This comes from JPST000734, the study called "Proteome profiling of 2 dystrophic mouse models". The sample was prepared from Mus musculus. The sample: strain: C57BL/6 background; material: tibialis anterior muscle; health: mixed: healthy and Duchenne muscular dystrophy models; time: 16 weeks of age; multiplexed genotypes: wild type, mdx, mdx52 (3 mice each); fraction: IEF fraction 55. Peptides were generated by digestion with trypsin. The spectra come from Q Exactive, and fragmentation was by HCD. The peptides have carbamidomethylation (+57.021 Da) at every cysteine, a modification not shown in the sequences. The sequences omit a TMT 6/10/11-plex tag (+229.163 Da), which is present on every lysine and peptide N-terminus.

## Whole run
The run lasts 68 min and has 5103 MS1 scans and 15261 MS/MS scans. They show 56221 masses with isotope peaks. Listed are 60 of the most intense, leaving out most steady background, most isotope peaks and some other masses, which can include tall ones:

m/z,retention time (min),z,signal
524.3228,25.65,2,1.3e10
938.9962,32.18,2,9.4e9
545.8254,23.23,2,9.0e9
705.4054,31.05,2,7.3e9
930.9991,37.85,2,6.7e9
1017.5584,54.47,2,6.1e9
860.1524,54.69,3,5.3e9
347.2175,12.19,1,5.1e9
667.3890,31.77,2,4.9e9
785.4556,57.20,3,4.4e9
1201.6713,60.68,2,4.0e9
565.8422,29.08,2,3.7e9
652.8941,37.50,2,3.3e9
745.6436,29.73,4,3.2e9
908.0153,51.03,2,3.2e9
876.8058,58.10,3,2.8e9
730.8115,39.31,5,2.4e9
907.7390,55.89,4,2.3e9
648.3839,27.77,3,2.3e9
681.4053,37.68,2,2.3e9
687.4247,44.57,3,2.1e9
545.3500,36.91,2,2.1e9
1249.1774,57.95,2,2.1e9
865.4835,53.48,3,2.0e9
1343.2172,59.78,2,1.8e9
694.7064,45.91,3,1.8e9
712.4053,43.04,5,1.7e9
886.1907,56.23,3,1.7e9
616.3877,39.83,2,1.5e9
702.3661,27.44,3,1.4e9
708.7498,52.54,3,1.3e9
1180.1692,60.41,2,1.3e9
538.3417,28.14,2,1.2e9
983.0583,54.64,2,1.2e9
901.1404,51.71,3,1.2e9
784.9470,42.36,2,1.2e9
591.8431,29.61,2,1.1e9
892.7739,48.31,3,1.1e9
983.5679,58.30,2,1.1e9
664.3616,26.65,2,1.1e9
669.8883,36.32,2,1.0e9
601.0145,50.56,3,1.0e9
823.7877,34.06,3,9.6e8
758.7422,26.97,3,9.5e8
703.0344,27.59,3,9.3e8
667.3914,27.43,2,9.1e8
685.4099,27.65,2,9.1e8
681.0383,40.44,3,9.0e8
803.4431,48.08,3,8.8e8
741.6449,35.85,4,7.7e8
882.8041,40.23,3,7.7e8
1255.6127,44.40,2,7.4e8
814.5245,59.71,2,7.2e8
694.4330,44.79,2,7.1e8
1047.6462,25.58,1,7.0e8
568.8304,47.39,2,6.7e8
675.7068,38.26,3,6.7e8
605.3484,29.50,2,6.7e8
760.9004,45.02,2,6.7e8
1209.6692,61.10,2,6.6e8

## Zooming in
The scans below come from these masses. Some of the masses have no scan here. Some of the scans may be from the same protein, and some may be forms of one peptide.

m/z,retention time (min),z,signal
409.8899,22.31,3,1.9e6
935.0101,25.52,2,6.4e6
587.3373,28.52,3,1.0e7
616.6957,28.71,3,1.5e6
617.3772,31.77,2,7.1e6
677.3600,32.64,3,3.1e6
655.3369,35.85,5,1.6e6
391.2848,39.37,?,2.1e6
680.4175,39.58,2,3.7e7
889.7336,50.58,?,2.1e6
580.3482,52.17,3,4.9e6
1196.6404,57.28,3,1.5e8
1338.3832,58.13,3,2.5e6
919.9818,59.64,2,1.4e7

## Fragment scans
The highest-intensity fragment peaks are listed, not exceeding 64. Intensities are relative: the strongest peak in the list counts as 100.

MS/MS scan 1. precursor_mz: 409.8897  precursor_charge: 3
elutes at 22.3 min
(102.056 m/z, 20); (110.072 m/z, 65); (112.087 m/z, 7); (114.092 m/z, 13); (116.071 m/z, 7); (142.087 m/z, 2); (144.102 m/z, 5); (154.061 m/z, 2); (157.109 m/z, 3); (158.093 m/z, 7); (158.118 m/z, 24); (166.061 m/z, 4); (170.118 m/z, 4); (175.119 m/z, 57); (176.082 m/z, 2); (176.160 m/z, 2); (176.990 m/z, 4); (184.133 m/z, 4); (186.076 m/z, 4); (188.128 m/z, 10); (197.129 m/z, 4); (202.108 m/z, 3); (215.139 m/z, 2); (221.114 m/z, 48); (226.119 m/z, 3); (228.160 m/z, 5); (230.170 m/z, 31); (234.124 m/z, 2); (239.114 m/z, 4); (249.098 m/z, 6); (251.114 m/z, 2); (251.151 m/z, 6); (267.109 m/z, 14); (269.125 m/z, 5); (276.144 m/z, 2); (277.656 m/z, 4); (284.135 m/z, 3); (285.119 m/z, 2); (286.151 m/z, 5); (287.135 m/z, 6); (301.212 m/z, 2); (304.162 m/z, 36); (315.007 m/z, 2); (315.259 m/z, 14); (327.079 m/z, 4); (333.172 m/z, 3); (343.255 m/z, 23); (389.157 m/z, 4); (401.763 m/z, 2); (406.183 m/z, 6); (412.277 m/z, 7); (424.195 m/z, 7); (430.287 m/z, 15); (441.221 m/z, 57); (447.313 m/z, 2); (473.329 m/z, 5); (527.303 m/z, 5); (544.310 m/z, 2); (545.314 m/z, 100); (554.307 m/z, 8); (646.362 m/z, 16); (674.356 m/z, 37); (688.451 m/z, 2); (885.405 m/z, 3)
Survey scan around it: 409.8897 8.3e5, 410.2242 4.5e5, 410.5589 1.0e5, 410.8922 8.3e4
Peptide: ISDEIHER (secure)
Labelled peaks: 102.056 (Imm-E), 110.072 (Imm-H), 112.087 (Imm-R-17), 157.109 (y1-18), 158.093 (y1-17), 175.119 (y1), 221.114 (y3^2), 230.170 (whole tag), 239.114 (internal HE-28), 249.098 (internal HE-18), 251.151 (internal IH), 267.109 (internal HE), 277.656 (y4^2), 286.151 (y2-18), 287.135 (y2-17), 304.162 (y2), 315.259 (a1), 333.172 (y5-18^2), 343.255 (b1), 412.277 (b2-18), 424.195 (y3-17), 430.287 (b2), 441.221 (y3), 527.303 (b3-18), 545.314 (b3), 554.307 (y4), 646.362 (a4), 674.356 (b4), 885.405 (y7)

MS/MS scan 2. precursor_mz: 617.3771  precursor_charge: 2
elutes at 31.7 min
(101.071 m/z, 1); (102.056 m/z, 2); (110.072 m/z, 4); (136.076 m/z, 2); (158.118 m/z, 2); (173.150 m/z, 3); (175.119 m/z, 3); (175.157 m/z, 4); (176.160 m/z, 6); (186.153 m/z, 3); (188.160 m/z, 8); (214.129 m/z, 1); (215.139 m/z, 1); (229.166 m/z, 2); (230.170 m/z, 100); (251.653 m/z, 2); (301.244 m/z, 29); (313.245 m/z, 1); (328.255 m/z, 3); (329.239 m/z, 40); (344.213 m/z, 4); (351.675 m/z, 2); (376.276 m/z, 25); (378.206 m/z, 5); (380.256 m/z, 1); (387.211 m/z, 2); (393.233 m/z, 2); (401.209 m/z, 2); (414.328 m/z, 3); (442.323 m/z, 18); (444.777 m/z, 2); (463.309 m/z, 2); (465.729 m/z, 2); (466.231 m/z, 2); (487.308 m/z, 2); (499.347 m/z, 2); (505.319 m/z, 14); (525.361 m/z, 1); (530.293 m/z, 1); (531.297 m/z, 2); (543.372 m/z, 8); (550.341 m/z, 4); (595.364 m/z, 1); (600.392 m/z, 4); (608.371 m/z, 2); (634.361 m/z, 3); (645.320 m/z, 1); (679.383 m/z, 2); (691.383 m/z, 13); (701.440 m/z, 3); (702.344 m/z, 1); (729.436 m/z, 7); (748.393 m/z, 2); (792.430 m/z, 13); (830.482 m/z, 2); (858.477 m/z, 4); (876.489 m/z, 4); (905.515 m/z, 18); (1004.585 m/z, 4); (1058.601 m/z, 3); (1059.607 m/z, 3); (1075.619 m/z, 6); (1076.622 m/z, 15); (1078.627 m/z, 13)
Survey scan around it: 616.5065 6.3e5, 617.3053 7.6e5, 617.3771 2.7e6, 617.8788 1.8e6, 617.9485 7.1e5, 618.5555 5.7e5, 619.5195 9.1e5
Peptide: VITGEEK (probable); else VLTGEEK (outside chance)
I/L variants: identical fragment masses.
Labelled peaks under the best match: 102.056 (Imm-E), 215.139 (internal IT), 230.170 (whole tag), 301.244 (a1), 329.239 (b1), 376.276 (y1), 414.328 (a2), 442.323 (b2), 487.308 (y2-18), 505.319 (y2), 525.361 (b3-18), 543.372 (b3), 600.392 (b4), 608.371 (precursor-18^2), 634.361 (y3), 691.383 (y4), 701.440 (a5), 729.436 (b5), 792.430 (y5), 830.482 (a6), 858.477 (b6), 905.515 (y6)

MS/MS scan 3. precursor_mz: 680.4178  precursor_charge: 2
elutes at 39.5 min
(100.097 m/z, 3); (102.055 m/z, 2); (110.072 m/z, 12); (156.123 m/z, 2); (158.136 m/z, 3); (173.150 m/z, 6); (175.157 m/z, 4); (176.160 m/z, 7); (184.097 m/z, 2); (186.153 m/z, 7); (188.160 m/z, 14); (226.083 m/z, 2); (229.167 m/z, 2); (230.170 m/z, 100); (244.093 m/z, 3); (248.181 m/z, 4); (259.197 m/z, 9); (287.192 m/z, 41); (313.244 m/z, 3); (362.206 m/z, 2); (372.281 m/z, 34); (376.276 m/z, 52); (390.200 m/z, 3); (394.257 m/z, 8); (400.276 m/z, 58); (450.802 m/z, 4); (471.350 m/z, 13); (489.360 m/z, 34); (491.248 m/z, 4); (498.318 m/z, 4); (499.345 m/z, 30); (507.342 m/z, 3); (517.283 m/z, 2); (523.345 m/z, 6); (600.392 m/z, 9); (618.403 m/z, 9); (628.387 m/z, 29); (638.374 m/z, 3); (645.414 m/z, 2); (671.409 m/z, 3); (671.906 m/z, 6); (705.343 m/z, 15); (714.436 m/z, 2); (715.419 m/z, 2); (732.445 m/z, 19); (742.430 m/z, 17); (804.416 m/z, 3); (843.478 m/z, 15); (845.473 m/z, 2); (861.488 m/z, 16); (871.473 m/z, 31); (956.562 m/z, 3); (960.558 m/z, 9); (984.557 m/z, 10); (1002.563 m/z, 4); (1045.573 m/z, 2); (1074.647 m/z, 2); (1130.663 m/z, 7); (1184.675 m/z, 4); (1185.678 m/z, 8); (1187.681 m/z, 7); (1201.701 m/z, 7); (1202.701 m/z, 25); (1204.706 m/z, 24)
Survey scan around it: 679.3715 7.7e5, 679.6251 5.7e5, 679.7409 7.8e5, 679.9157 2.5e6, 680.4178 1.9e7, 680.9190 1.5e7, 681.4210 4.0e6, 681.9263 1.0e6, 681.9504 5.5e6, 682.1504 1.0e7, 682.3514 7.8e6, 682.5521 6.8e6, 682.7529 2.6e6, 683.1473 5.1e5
Peptide: GLVENELK (secure)
Labelled peaks: 102.055 (Imm-E), 226.083 (internal EN-18), 230.170 (whole tag), 244.093 (internal EN), 259.197 (a1), 287.192 (b1), 372.281 (a2), 376.276 (y1), 400.276 (b2), 471.350 (a3), 489.360 (y2), 499.345 (b3), 600.392 (y3-18), 618.403 (y3), 628.387 (b4), 671.409 (precursor-18^2), 671.906 (precursor-17^2), 714.436 (y4-18), 715.419 (y4-17), 732.445 (y4), 742.430 (b5), 843.478 (y5-18), 861.488 (y5), 871.473 (b6), 956.562 (a7), 960.558 (y6), 984.557 (b7)

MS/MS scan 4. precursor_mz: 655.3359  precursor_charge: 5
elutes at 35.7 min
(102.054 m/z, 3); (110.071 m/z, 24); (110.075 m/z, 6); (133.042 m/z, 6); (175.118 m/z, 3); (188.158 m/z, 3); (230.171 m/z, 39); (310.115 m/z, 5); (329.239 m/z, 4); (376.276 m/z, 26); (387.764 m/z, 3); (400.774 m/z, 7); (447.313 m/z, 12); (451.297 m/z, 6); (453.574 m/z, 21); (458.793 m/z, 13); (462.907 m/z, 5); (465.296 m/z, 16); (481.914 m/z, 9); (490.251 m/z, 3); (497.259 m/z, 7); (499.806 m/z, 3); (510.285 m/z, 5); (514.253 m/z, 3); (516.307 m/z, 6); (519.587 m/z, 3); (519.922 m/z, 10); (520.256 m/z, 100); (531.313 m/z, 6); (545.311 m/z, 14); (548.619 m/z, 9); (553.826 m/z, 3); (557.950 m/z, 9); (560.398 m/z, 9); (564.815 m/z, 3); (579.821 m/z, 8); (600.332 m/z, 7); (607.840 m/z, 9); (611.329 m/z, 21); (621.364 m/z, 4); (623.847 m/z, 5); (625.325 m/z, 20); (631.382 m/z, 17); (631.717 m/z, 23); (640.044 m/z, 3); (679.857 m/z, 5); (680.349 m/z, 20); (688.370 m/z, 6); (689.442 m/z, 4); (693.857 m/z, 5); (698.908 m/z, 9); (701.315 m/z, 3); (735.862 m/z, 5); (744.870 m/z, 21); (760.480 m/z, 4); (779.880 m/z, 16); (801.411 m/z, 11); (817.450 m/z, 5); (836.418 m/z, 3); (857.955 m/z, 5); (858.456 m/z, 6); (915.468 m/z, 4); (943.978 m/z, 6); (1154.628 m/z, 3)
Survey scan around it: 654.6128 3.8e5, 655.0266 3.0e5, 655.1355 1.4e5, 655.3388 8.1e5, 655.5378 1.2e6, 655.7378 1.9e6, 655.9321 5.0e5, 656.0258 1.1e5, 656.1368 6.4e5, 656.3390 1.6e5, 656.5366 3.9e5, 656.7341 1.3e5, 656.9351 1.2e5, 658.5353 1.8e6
Peptide: VNKECCHGDLLECAD(-18.01)DRAELAK (favoured); else VNKECCHGDLLECADD(-18.01)RAELAK (outside chance)
Same sequence; the site is what is uncertain.
Labelled peaks under the best match: 102.054 (Imm-E), 110.071 (Imm-H), 133.042 (Imm-C(cam)), 230.171 (whole tag), 310.115 (internal HGD), 329.239 (b1), 376.276 (y1), 400.774 (b3^2), 447.313 (y2), 458.793 (y6^2), 462.907 (b7^3), 465.296 (b4^2), 481.914 (b8^3), 516.307 (y7^2), 520.256 (b9^3), 545.311 (b5^2), 557.950 (b10^3), 560.398 (y3), 564.815 (y8^2), 600.332 (y9^2), 625.325 (b6^2), 680.349 (y10^2), 689.442 (y4), 693.857 (b7^2), 735.862 (y11-18^2), 744.870 (y11^2), 760.480 (y5), 779.880 (b9^2), 801.411 (y12^2), 836.418 (b10^2), 857.955 (y13^2), 858.456 (y13^2+i), 915.468 (y14^2), 943.978 (y15^2)

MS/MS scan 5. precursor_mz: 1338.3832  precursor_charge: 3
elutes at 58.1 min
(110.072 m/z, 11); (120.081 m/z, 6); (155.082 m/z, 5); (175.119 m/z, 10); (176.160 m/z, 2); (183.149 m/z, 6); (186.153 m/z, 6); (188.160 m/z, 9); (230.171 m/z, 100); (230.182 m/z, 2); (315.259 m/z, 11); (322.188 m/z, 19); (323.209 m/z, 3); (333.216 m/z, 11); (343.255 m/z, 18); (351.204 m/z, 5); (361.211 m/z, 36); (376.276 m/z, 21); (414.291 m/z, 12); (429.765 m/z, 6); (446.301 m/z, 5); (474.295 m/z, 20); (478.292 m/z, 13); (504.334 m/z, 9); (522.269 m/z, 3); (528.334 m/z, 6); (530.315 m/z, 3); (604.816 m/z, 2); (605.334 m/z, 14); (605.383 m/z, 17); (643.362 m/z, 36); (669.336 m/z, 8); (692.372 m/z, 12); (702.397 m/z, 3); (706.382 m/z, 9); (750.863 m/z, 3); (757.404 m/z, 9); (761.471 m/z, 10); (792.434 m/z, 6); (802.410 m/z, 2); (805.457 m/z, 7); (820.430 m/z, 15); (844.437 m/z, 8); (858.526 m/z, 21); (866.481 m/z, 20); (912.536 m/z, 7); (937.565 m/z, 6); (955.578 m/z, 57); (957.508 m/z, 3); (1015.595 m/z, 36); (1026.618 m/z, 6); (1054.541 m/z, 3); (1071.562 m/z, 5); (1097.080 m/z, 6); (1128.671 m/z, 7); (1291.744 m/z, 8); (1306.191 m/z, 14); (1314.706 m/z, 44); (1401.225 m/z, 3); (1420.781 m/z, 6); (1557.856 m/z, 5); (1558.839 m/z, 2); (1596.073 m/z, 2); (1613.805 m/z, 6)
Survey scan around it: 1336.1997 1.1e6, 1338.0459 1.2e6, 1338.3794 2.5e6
Peptide: MIMTNPIATGKDPTFDTITYEWAPPGVTQK with an M+2 precursor (probable)
Labelled peaks: 120.081 (Imm-F), 230.171 (whole tag), 333.216 (a1), 351.204 (internal PPGV), 361.211 (b1), 376.276 (y1), 429.765 (y6^2), 446.301 (a2), 474.295 (b2), 478.292 (y7^2), 504.334 (y2), 530.315 (internal GKD), 605.334 (b3), 605.383 (y3), 706.382 (b4), 761.471 (y5), 792.434 (a5), 802.410 (b5-18), 820.430 (b5), 858.526 (y6), 866.481 (b12^2), 937.565 (y7-18), 955.578 (y7), 1026.618 (y8)

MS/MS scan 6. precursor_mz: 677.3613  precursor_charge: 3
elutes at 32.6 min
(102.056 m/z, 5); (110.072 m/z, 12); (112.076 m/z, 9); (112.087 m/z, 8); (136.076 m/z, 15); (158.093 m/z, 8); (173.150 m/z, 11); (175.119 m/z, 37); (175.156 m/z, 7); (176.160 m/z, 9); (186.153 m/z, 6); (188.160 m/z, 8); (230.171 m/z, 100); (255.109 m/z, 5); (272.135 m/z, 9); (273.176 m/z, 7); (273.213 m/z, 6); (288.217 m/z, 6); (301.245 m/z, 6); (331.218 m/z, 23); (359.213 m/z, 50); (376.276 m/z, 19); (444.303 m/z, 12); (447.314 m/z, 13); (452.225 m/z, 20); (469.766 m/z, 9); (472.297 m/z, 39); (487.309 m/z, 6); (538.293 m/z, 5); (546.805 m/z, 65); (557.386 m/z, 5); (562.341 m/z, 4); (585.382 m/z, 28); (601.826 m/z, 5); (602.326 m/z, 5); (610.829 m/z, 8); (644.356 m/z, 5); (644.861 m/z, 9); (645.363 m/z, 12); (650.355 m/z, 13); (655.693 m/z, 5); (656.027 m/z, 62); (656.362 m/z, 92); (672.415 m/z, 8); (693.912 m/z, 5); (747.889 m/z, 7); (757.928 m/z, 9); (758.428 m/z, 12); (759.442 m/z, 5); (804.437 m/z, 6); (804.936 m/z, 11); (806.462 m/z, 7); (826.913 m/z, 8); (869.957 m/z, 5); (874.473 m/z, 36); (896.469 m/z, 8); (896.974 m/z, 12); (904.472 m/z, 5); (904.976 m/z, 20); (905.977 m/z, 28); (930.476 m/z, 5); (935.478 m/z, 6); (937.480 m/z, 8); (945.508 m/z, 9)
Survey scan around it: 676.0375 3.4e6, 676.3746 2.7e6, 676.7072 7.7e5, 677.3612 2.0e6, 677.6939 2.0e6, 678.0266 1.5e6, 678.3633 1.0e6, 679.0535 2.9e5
Peptide: ELLSSDAM(+15.99)KEYNR (secure)
Labelled peaks: 102.056 (Imm-E), 112.087 (Imm-R-17), 136.076 (Imm-Y), 158.093 (y1-17), 175.119 (y1), 230.171 (whole tag), 272.135 (y2-17), 331.218 (a1), 359.213 (b1), 444.303 (a2), 452.225 (y3), 469.766 (y5^2), 472.297 (b2), 557.386 (a3), 585.382 (b3), 656.027 (precursor-64^3), 656.362 (precursor-64^3+i), 672.415 (b4), 759.442 (b5), 874.473 (b6), 945.508 (b7)

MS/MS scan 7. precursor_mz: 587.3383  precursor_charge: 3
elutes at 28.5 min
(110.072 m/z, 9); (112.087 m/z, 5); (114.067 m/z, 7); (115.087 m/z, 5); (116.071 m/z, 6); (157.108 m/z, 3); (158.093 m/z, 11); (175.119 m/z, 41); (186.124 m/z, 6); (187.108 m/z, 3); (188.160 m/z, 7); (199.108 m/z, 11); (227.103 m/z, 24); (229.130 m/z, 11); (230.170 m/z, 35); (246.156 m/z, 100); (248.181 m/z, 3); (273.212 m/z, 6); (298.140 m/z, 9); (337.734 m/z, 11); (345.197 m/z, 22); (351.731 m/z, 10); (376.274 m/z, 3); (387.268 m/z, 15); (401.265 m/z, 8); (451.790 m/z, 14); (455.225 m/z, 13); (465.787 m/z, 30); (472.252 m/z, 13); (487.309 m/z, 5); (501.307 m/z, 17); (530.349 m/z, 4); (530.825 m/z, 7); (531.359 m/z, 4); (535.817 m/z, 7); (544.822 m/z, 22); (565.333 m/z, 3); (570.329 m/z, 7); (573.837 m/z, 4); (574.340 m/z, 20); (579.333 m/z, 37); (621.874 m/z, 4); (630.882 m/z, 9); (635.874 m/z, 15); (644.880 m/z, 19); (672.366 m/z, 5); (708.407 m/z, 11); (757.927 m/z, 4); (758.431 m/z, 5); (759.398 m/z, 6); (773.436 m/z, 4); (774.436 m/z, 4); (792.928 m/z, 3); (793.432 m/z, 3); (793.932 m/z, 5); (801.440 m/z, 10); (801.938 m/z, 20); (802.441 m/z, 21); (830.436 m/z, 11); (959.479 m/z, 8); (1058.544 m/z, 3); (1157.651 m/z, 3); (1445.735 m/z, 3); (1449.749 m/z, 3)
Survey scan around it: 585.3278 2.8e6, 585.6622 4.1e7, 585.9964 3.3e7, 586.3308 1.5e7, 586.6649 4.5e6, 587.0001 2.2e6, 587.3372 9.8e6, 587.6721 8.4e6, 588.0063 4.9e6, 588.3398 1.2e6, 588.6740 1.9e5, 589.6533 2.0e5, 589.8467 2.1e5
Peptide: DKVEASSLPEAR (secure)
Labelled peaks: 112.087 (Imm-R-17), 157.108 (y1-18), 158.093 (y1-17), 175.119 (y1), 199.108 (internal PE-28), 227.103 (internal PE), 229.130 (y2-17), 230.170 (whole tag), 246.156 (y2), 298.140 (internal PEA), 345.197 (b1), 351.731 (b2^2), 401.265 (b3^2), 455.225 (y4-17), 465.787 (b4^2), 472.252 (y4), 501.307 (b5^2), 535.817 (b6-18^2), 544.822 (b6^2), 579.333 (b7-18^2), 635.874 (b8-18^2), 644.880 (b8^2), 672.366 (y6), 708.407 (y11^2), 757.927 (b10^2), 758.431 (b10^2+i), 759.398 (y7), 830.436 (y8), 959.479 (y9), 1058.544 (y10), 1157.651 (b7-18)

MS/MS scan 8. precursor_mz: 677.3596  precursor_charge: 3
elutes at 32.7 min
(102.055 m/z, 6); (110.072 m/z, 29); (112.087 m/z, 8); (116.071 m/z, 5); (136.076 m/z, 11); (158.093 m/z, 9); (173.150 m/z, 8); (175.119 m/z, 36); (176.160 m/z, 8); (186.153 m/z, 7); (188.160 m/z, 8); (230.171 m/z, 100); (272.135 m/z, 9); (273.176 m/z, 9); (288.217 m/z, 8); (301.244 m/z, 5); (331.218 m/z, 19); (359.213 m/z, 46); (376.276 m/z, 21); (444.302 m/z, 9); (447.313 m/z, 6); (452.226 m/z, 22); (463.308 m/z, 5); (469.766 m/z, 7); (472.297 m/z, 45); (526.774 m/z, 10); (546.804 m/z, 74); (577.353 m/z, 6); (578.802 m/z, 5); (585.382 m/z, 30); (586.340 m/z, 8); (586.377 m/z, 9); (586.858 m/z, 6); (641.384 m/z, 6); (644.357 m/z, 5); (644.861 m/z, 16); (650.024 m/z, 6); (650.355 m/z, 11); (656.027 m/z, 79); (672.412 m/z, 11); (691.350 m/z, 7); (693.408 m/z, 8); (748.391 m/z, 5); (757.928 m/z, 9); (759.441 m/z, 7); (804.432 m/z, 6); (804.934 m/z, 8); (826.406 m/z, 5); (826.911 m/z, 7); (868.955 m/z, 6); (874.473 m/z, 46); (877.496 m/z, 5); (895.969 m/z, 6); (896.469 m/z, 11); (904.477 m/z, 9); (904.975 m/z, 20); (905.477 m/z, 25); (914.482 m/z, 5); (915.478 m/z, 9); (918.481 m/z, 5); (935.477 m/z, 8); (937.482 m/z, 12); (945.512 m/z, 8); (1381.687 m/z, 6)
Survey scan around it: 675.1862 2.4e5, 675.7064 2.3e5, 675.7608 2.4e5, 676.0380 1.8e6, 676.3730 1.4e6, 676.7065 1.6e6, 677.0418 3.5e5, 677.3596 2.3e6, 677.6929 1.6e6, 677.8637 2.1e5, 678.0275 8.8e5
Same precursor as scan 6 and at about the same time. Shared peaks include that scan's b3, b4, b5, b6, b7, y1, y3 and y5^2.
Peptide: ELLSSDAM(+15.99)KEYNR (secure)
Labelled peaks: 102.055 (Imm-E), 112.087 (Imm-R-17), 136.076 (Imm-Y), 158.093 (y1-17), 175.119 (y1), 230.171 (whole tag), 272.135 (y2-17), 331.218 (a1), 359.213 (b1), 444.302 (a2), 452.226 (y3), 469.766 (y5^2), 472.297 (b2), 546.804 (y7-64^2), 578.802 (y7^2), 585.382 (b3), 656.027 (precursor-64^3), 672.412 (b4), 759.441 (b5), 874.473 (b6), 945.512 (b7), 1381.687 (y10-64)

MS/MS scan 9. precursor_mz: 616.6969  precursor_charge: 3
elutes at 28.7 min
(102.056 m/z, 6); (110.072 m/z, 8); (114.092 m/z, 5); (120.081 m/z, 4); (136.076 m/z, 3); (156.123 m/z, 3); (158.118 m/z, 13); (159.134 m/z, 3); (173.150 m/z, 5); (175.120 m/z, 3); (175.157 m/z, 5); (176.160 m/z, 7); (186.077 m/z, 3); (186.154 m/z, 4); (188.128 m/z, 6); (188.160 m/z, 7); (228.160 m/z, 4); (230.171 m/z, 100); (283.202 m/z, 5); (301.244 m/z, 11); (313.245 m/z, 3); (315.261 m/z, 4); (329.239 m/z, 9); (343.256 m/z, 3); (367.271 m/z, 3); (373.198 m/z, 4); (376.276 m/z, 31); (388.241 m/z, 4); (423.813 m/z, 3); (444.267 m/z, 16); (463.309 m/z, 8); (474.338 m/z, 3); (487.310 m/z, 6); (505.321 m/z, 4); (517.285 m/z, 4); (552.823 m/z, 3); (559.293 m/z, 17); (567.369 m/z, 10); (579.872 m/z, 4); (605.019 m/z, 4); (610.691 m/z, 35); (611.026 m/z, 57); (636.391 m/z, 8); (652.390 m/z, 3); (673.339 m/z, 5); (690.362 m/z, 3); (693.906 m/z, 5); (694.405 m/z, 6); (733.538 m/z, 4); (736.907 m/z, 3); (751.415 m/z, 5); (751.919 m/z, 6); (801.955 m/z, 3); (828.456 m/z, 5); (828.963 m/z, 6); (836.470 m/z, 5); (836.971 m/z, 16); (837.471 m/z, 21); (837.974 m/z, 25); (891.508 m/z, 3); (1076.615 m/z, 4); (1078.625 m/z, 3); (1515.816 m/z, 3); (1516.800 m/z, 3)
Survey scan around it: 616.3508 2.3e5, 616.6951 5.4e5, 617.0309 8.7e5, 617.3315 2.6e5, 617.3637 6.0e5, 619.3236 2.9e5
Peptide: VEKDM(+15.99)KK plus a calcium ion in place of two protons (+37.947 Da), site not determined (outside chance)
Labelled peaks: 102.056 (Imm-E), 230.171 (whole tag), 301.244 (a1), 329.239 (b1), 367.271 (y2^2), 376.276 (y1), 610.691 (precursor-18^3), 611.026 (precursor-17^3), 733.538 (y2), 736.907 (b6^2), 751.415 (y6-18^2), 751.919 (y6-17^2)

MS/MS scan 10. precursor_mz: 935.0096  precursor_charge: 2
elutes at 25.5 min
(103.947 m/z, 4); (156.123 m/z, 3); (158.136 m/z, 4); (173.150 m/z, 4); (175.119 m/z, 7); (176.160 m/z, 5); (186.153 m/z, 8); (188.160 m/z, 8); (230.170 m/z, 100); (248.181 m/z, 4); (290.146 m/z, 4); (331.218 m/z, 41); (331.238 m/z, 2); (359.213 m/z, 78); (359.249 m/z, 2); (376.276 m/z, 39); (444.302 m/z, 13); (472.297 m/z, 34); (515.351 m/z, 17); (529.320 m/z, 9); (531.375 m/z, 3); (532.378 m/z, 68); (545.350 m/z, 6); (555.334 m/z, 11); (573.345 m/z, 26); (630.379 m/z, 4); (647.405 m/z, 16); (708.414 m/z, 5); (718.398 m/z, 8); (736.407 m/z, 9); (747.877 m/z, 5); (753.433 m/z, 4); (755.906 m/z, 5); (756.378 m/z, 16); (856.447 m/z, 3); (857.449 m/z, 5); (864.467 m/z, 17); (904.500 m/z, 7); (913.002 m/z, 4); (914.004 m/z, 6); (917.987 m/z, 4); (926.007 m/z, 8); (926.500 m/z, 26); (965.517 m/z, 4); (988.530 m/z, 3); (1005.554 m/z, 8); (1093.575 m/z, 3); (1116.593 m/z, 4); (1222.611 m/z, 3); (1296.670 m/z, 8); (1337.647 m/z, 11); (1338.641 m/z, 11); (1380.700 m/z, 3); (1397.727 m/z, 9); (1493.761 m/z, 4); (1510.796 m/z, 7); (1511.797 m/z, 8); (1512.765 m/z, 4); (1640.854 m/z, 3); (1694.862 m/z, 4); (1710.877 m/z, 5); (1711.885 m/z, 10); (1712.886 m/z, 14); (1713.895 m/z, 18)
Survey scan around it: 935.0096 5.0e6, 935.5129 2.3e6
Peptide: ELVYQ(+0.98)TEEDRK (favoured)
Labelled peaks: 230.170 (whole tag), 331.218 (a1), 359.213 (b1), 359.249 (y1-17), 376.276 (y1), 444.302 (a2), 472.297 (b2), 515.351 (y2-17), 532.378 (y2), 630.379 (y3-17), 647.405 (y3), 755.906 (y10^2), 926.007 (precursor-18^2), 926.500 (precursor-17^2), 988.530 (y6-18), 1093.575 (b7), 1222.611 (b8), 1337.647 (b9), 1338.641 (b9+i), 1380.700 (y9-17), 1397.727 (y9), 1493.761 (b10), 1510.796 (y10), 1511.797 (y10+i)

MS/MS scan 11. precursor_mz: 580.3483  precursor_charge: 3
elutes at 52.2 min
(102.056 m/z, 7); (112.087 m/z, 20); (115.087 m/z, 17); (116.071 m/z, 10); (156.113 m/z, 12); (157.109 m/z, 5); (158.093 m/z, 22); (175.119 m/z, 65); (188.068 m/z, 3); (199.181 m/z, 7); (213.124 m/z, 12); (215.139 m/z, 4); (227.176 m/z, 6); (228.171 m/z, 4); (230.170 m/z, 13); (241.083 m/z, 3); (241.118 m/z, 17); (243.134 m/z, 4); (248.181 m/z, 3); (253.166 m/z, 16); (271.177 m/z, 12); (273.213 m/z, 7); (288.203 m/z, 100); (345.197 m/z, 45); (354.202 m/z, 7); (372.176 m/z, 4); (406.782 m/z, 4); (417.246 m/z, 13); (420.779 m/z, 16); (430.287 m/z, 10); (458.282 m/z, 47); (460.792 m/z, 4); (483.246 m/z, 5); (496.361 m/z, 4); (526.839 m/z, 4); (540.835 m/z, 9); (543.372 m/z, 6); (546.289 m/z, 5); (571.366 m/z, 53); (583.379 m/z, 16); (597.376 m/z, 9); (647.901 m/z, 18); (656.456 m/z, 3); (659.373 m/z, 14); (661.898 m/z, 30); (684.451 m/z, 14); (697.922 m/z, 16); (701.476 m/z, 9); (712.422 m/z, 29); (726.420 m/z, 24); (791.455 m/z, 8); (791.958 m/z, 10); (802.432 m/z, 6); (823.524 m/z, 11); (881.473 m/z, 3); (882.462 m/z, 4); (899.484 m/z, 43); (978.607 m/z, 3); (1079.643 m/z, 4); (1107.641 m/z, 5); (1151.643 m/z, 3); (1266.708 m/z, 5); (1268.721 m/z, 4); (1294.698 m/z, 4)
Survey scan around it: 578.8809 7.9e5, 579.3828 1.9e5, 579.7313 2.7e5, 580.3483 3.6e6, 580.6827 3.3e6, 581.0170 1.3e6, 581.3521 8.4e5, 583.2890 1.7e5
Peptide: DILLRPE(+14.02)LEELR (probable)
Labelled peaks: 102.056 (Imm-E), 112.087 (Imm-R-17), 157.109 (y1-18), 158.093 (y1-17), 175.119 (y1), 199.181 (internal IL-28), 213.124 (internal PE(+14.02)-28), 215.139 (internal LE-28), 227.176 (internal IL), 230.170 (whole tag), 241.118 (internal PE(+14.02)), 243.134 (internal LE), 271.177 (y2-17), 288.203 (y2), 345.197 (b1), 354.202 (internal PE(+14.02)L), 372.176 (internal LEE), 417.246 (y3), 420.779 (b5^2), 430.287 (a2), 458.282 (b2), 460.792 (b6-17^2), 483.246 (internal PE(+14.02)LE), 496.361 (internal ILLR), 540.835 (b7^2), 543.372 (a3), 546.289 (y4), 571.366 (b3), 597.376 (b8^2), 656.456 (a4), 659.373 (y5), 661.898 (b9^2), 684.451 (b4), 697.922 (y11^2), 726.420 (b10^2), 802.432 (y6), 823.524 (b5-17), 881.473 (y7-18), 882.462 (y7-17), 899.484 (y7), 1151.643 (y9-17)

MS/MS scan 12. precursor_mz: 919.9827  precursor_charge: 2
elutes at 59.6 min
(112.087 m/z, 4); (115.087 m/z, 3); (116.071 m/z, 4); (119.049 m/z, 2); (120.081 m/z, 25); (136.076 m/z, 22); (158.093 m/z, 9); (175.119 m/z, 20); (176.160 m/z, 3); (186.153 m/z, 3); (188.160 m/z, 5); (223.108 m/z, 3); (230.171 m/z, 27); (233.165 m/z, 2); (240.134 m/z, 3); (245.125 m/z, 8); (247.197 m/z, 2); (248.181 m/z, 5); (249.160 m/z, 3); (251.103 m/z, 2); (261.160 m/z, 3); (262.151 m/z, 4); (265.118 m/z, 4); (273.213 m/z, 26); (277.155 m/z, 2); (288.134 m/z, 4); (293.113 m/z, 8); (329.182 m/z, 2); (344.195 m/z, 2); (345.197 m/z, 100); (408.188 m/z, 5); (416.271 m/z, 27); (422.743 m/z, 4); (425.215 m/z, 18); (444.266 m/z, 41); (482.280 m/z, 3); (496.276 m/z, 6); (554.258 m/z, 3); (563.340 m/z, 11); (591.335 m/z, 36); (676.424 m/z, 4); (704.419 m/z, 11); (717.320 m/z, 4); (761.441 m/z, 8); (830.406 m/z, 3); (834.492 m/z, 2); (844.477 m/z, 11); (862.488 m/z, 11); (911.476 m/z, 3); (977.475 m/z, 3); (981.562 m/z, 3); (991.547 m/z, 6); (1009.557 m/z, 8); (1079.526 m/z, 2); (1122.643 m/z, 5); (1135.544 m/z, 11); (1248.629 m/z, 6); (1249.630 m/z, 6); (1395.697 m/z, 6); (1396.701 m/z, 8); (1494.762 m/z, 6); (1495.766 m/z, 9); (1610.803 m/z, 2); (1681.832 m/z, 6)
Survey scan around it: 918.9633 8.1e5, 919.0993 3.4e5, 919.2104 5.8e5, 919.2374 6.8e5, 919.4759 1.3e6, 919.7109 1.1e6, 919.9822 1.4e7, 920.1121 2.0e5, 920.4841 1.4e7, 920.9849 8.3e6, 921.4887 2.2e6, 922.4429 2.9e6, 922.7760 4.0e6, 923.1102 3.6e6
Peptide: DVFLGTFLYEYSR (secure)
Labelled peaks: 112.087 (Imm-R-17), 120.081 (Imm-F), 136.076 (Imm-Y), 158.093 (y1-17), 175.119 (y1), 223.108 (internal YS-28), 230.171 (whole tag), 233.165 (internal FL-28), 245.125 (y2-17), 249.160 (internal LY-28), 251.103 (internal YS), 261.160 (internal FL), 262.151 (y2), 265.118 (internal YE-28), 277.155 (internal LY), 293.113 (internal YE), 345.197 (b1), 408.188 (y3-17), 416.271 (a2), 425.215 (y3), 444.266 (b2), 554.258 (y4), 563.340 (a3), 591.335 (b3), 676.424 (a4), 704.419 (b4), 717.320 (y5), 761.441 (b5), 830.406 (y6), 834.492 (a6), 844.477 (b6-18), 862.488 (b6), 911.476 (precursor-17^2), 977.475 (y7), 981.562 (a7), 991.547 (b7-18), 1009.557 (b7), 1122.643 (b8), 1135.544 (y9), 1248.629 (y10), 1249.630 (y10+i), 1395.697 (y11), 1396.701 (y11+i), 1494.762 (y12), 1495.766 (y12+i)

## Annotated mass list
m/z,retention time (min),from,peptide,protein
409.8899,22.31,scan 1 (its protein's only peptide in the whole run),ISDEIHER,Sh3bp5 (rests on one peptide)
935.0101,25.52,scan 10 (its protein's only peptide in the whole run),ELVYQ(+0.98)TEEDRK (uncertain),"Myh7b, if the peptide is right (rests on one peptide)"
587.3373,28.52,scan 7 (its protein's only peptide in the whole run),DKVEASSLPEAR,Larp7 (rests on one peptide)
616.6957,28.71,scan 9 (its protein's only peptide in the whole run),"VEKDM(+15.99)KK and a calcium ion in place of two protons (+37.947 Da), position not fixed by the fragments (only a guess)","Fundc2, if the peptide is right (rests on one peptide)"
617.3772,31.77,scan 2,VITGEEK,Mia3 (or a close relative)
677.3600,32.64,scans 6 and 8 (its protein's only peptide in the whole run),ELLSSDAM(+15.99)KEYNR,Inpp5a (rests on one peptide)
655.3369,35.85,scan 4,VNKECCHGDLLECAD(-18.01)DRAELAK (site uncertain),Alb
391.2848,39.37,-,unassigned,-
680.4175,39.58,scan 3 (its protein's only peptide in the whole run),GLVENELK,Lmcd1 (rests on one peptide)
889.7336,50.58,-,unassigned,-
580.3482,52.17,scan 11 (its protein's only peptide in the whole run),DILLRPE(+14.02)LEELR,Cyb5r3 (rests on one peptide)
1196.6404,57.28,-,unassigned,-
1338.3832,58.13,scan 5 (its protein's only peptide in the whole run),MIMTNPIATGKDPTFDTITYEWAPPGVTQK with an M+2 precursor,Lmcd1 (rests on one peptide)
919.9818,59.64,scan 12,DVFLGTFLYEYSR,Alb

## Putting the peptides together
- Scans 3 and 5: 2 peptides of LIM and cysteine-rich domains protein 1 (Lmcd1, Q8VEE1). These scans cover residues 99-128 and 173-180 of its 365 residues.
- Scans 4 and 12: 2 peptides of Albumin (Alb, P07724). These scans cover residues 265-286 and 348-360 of its 608 residues.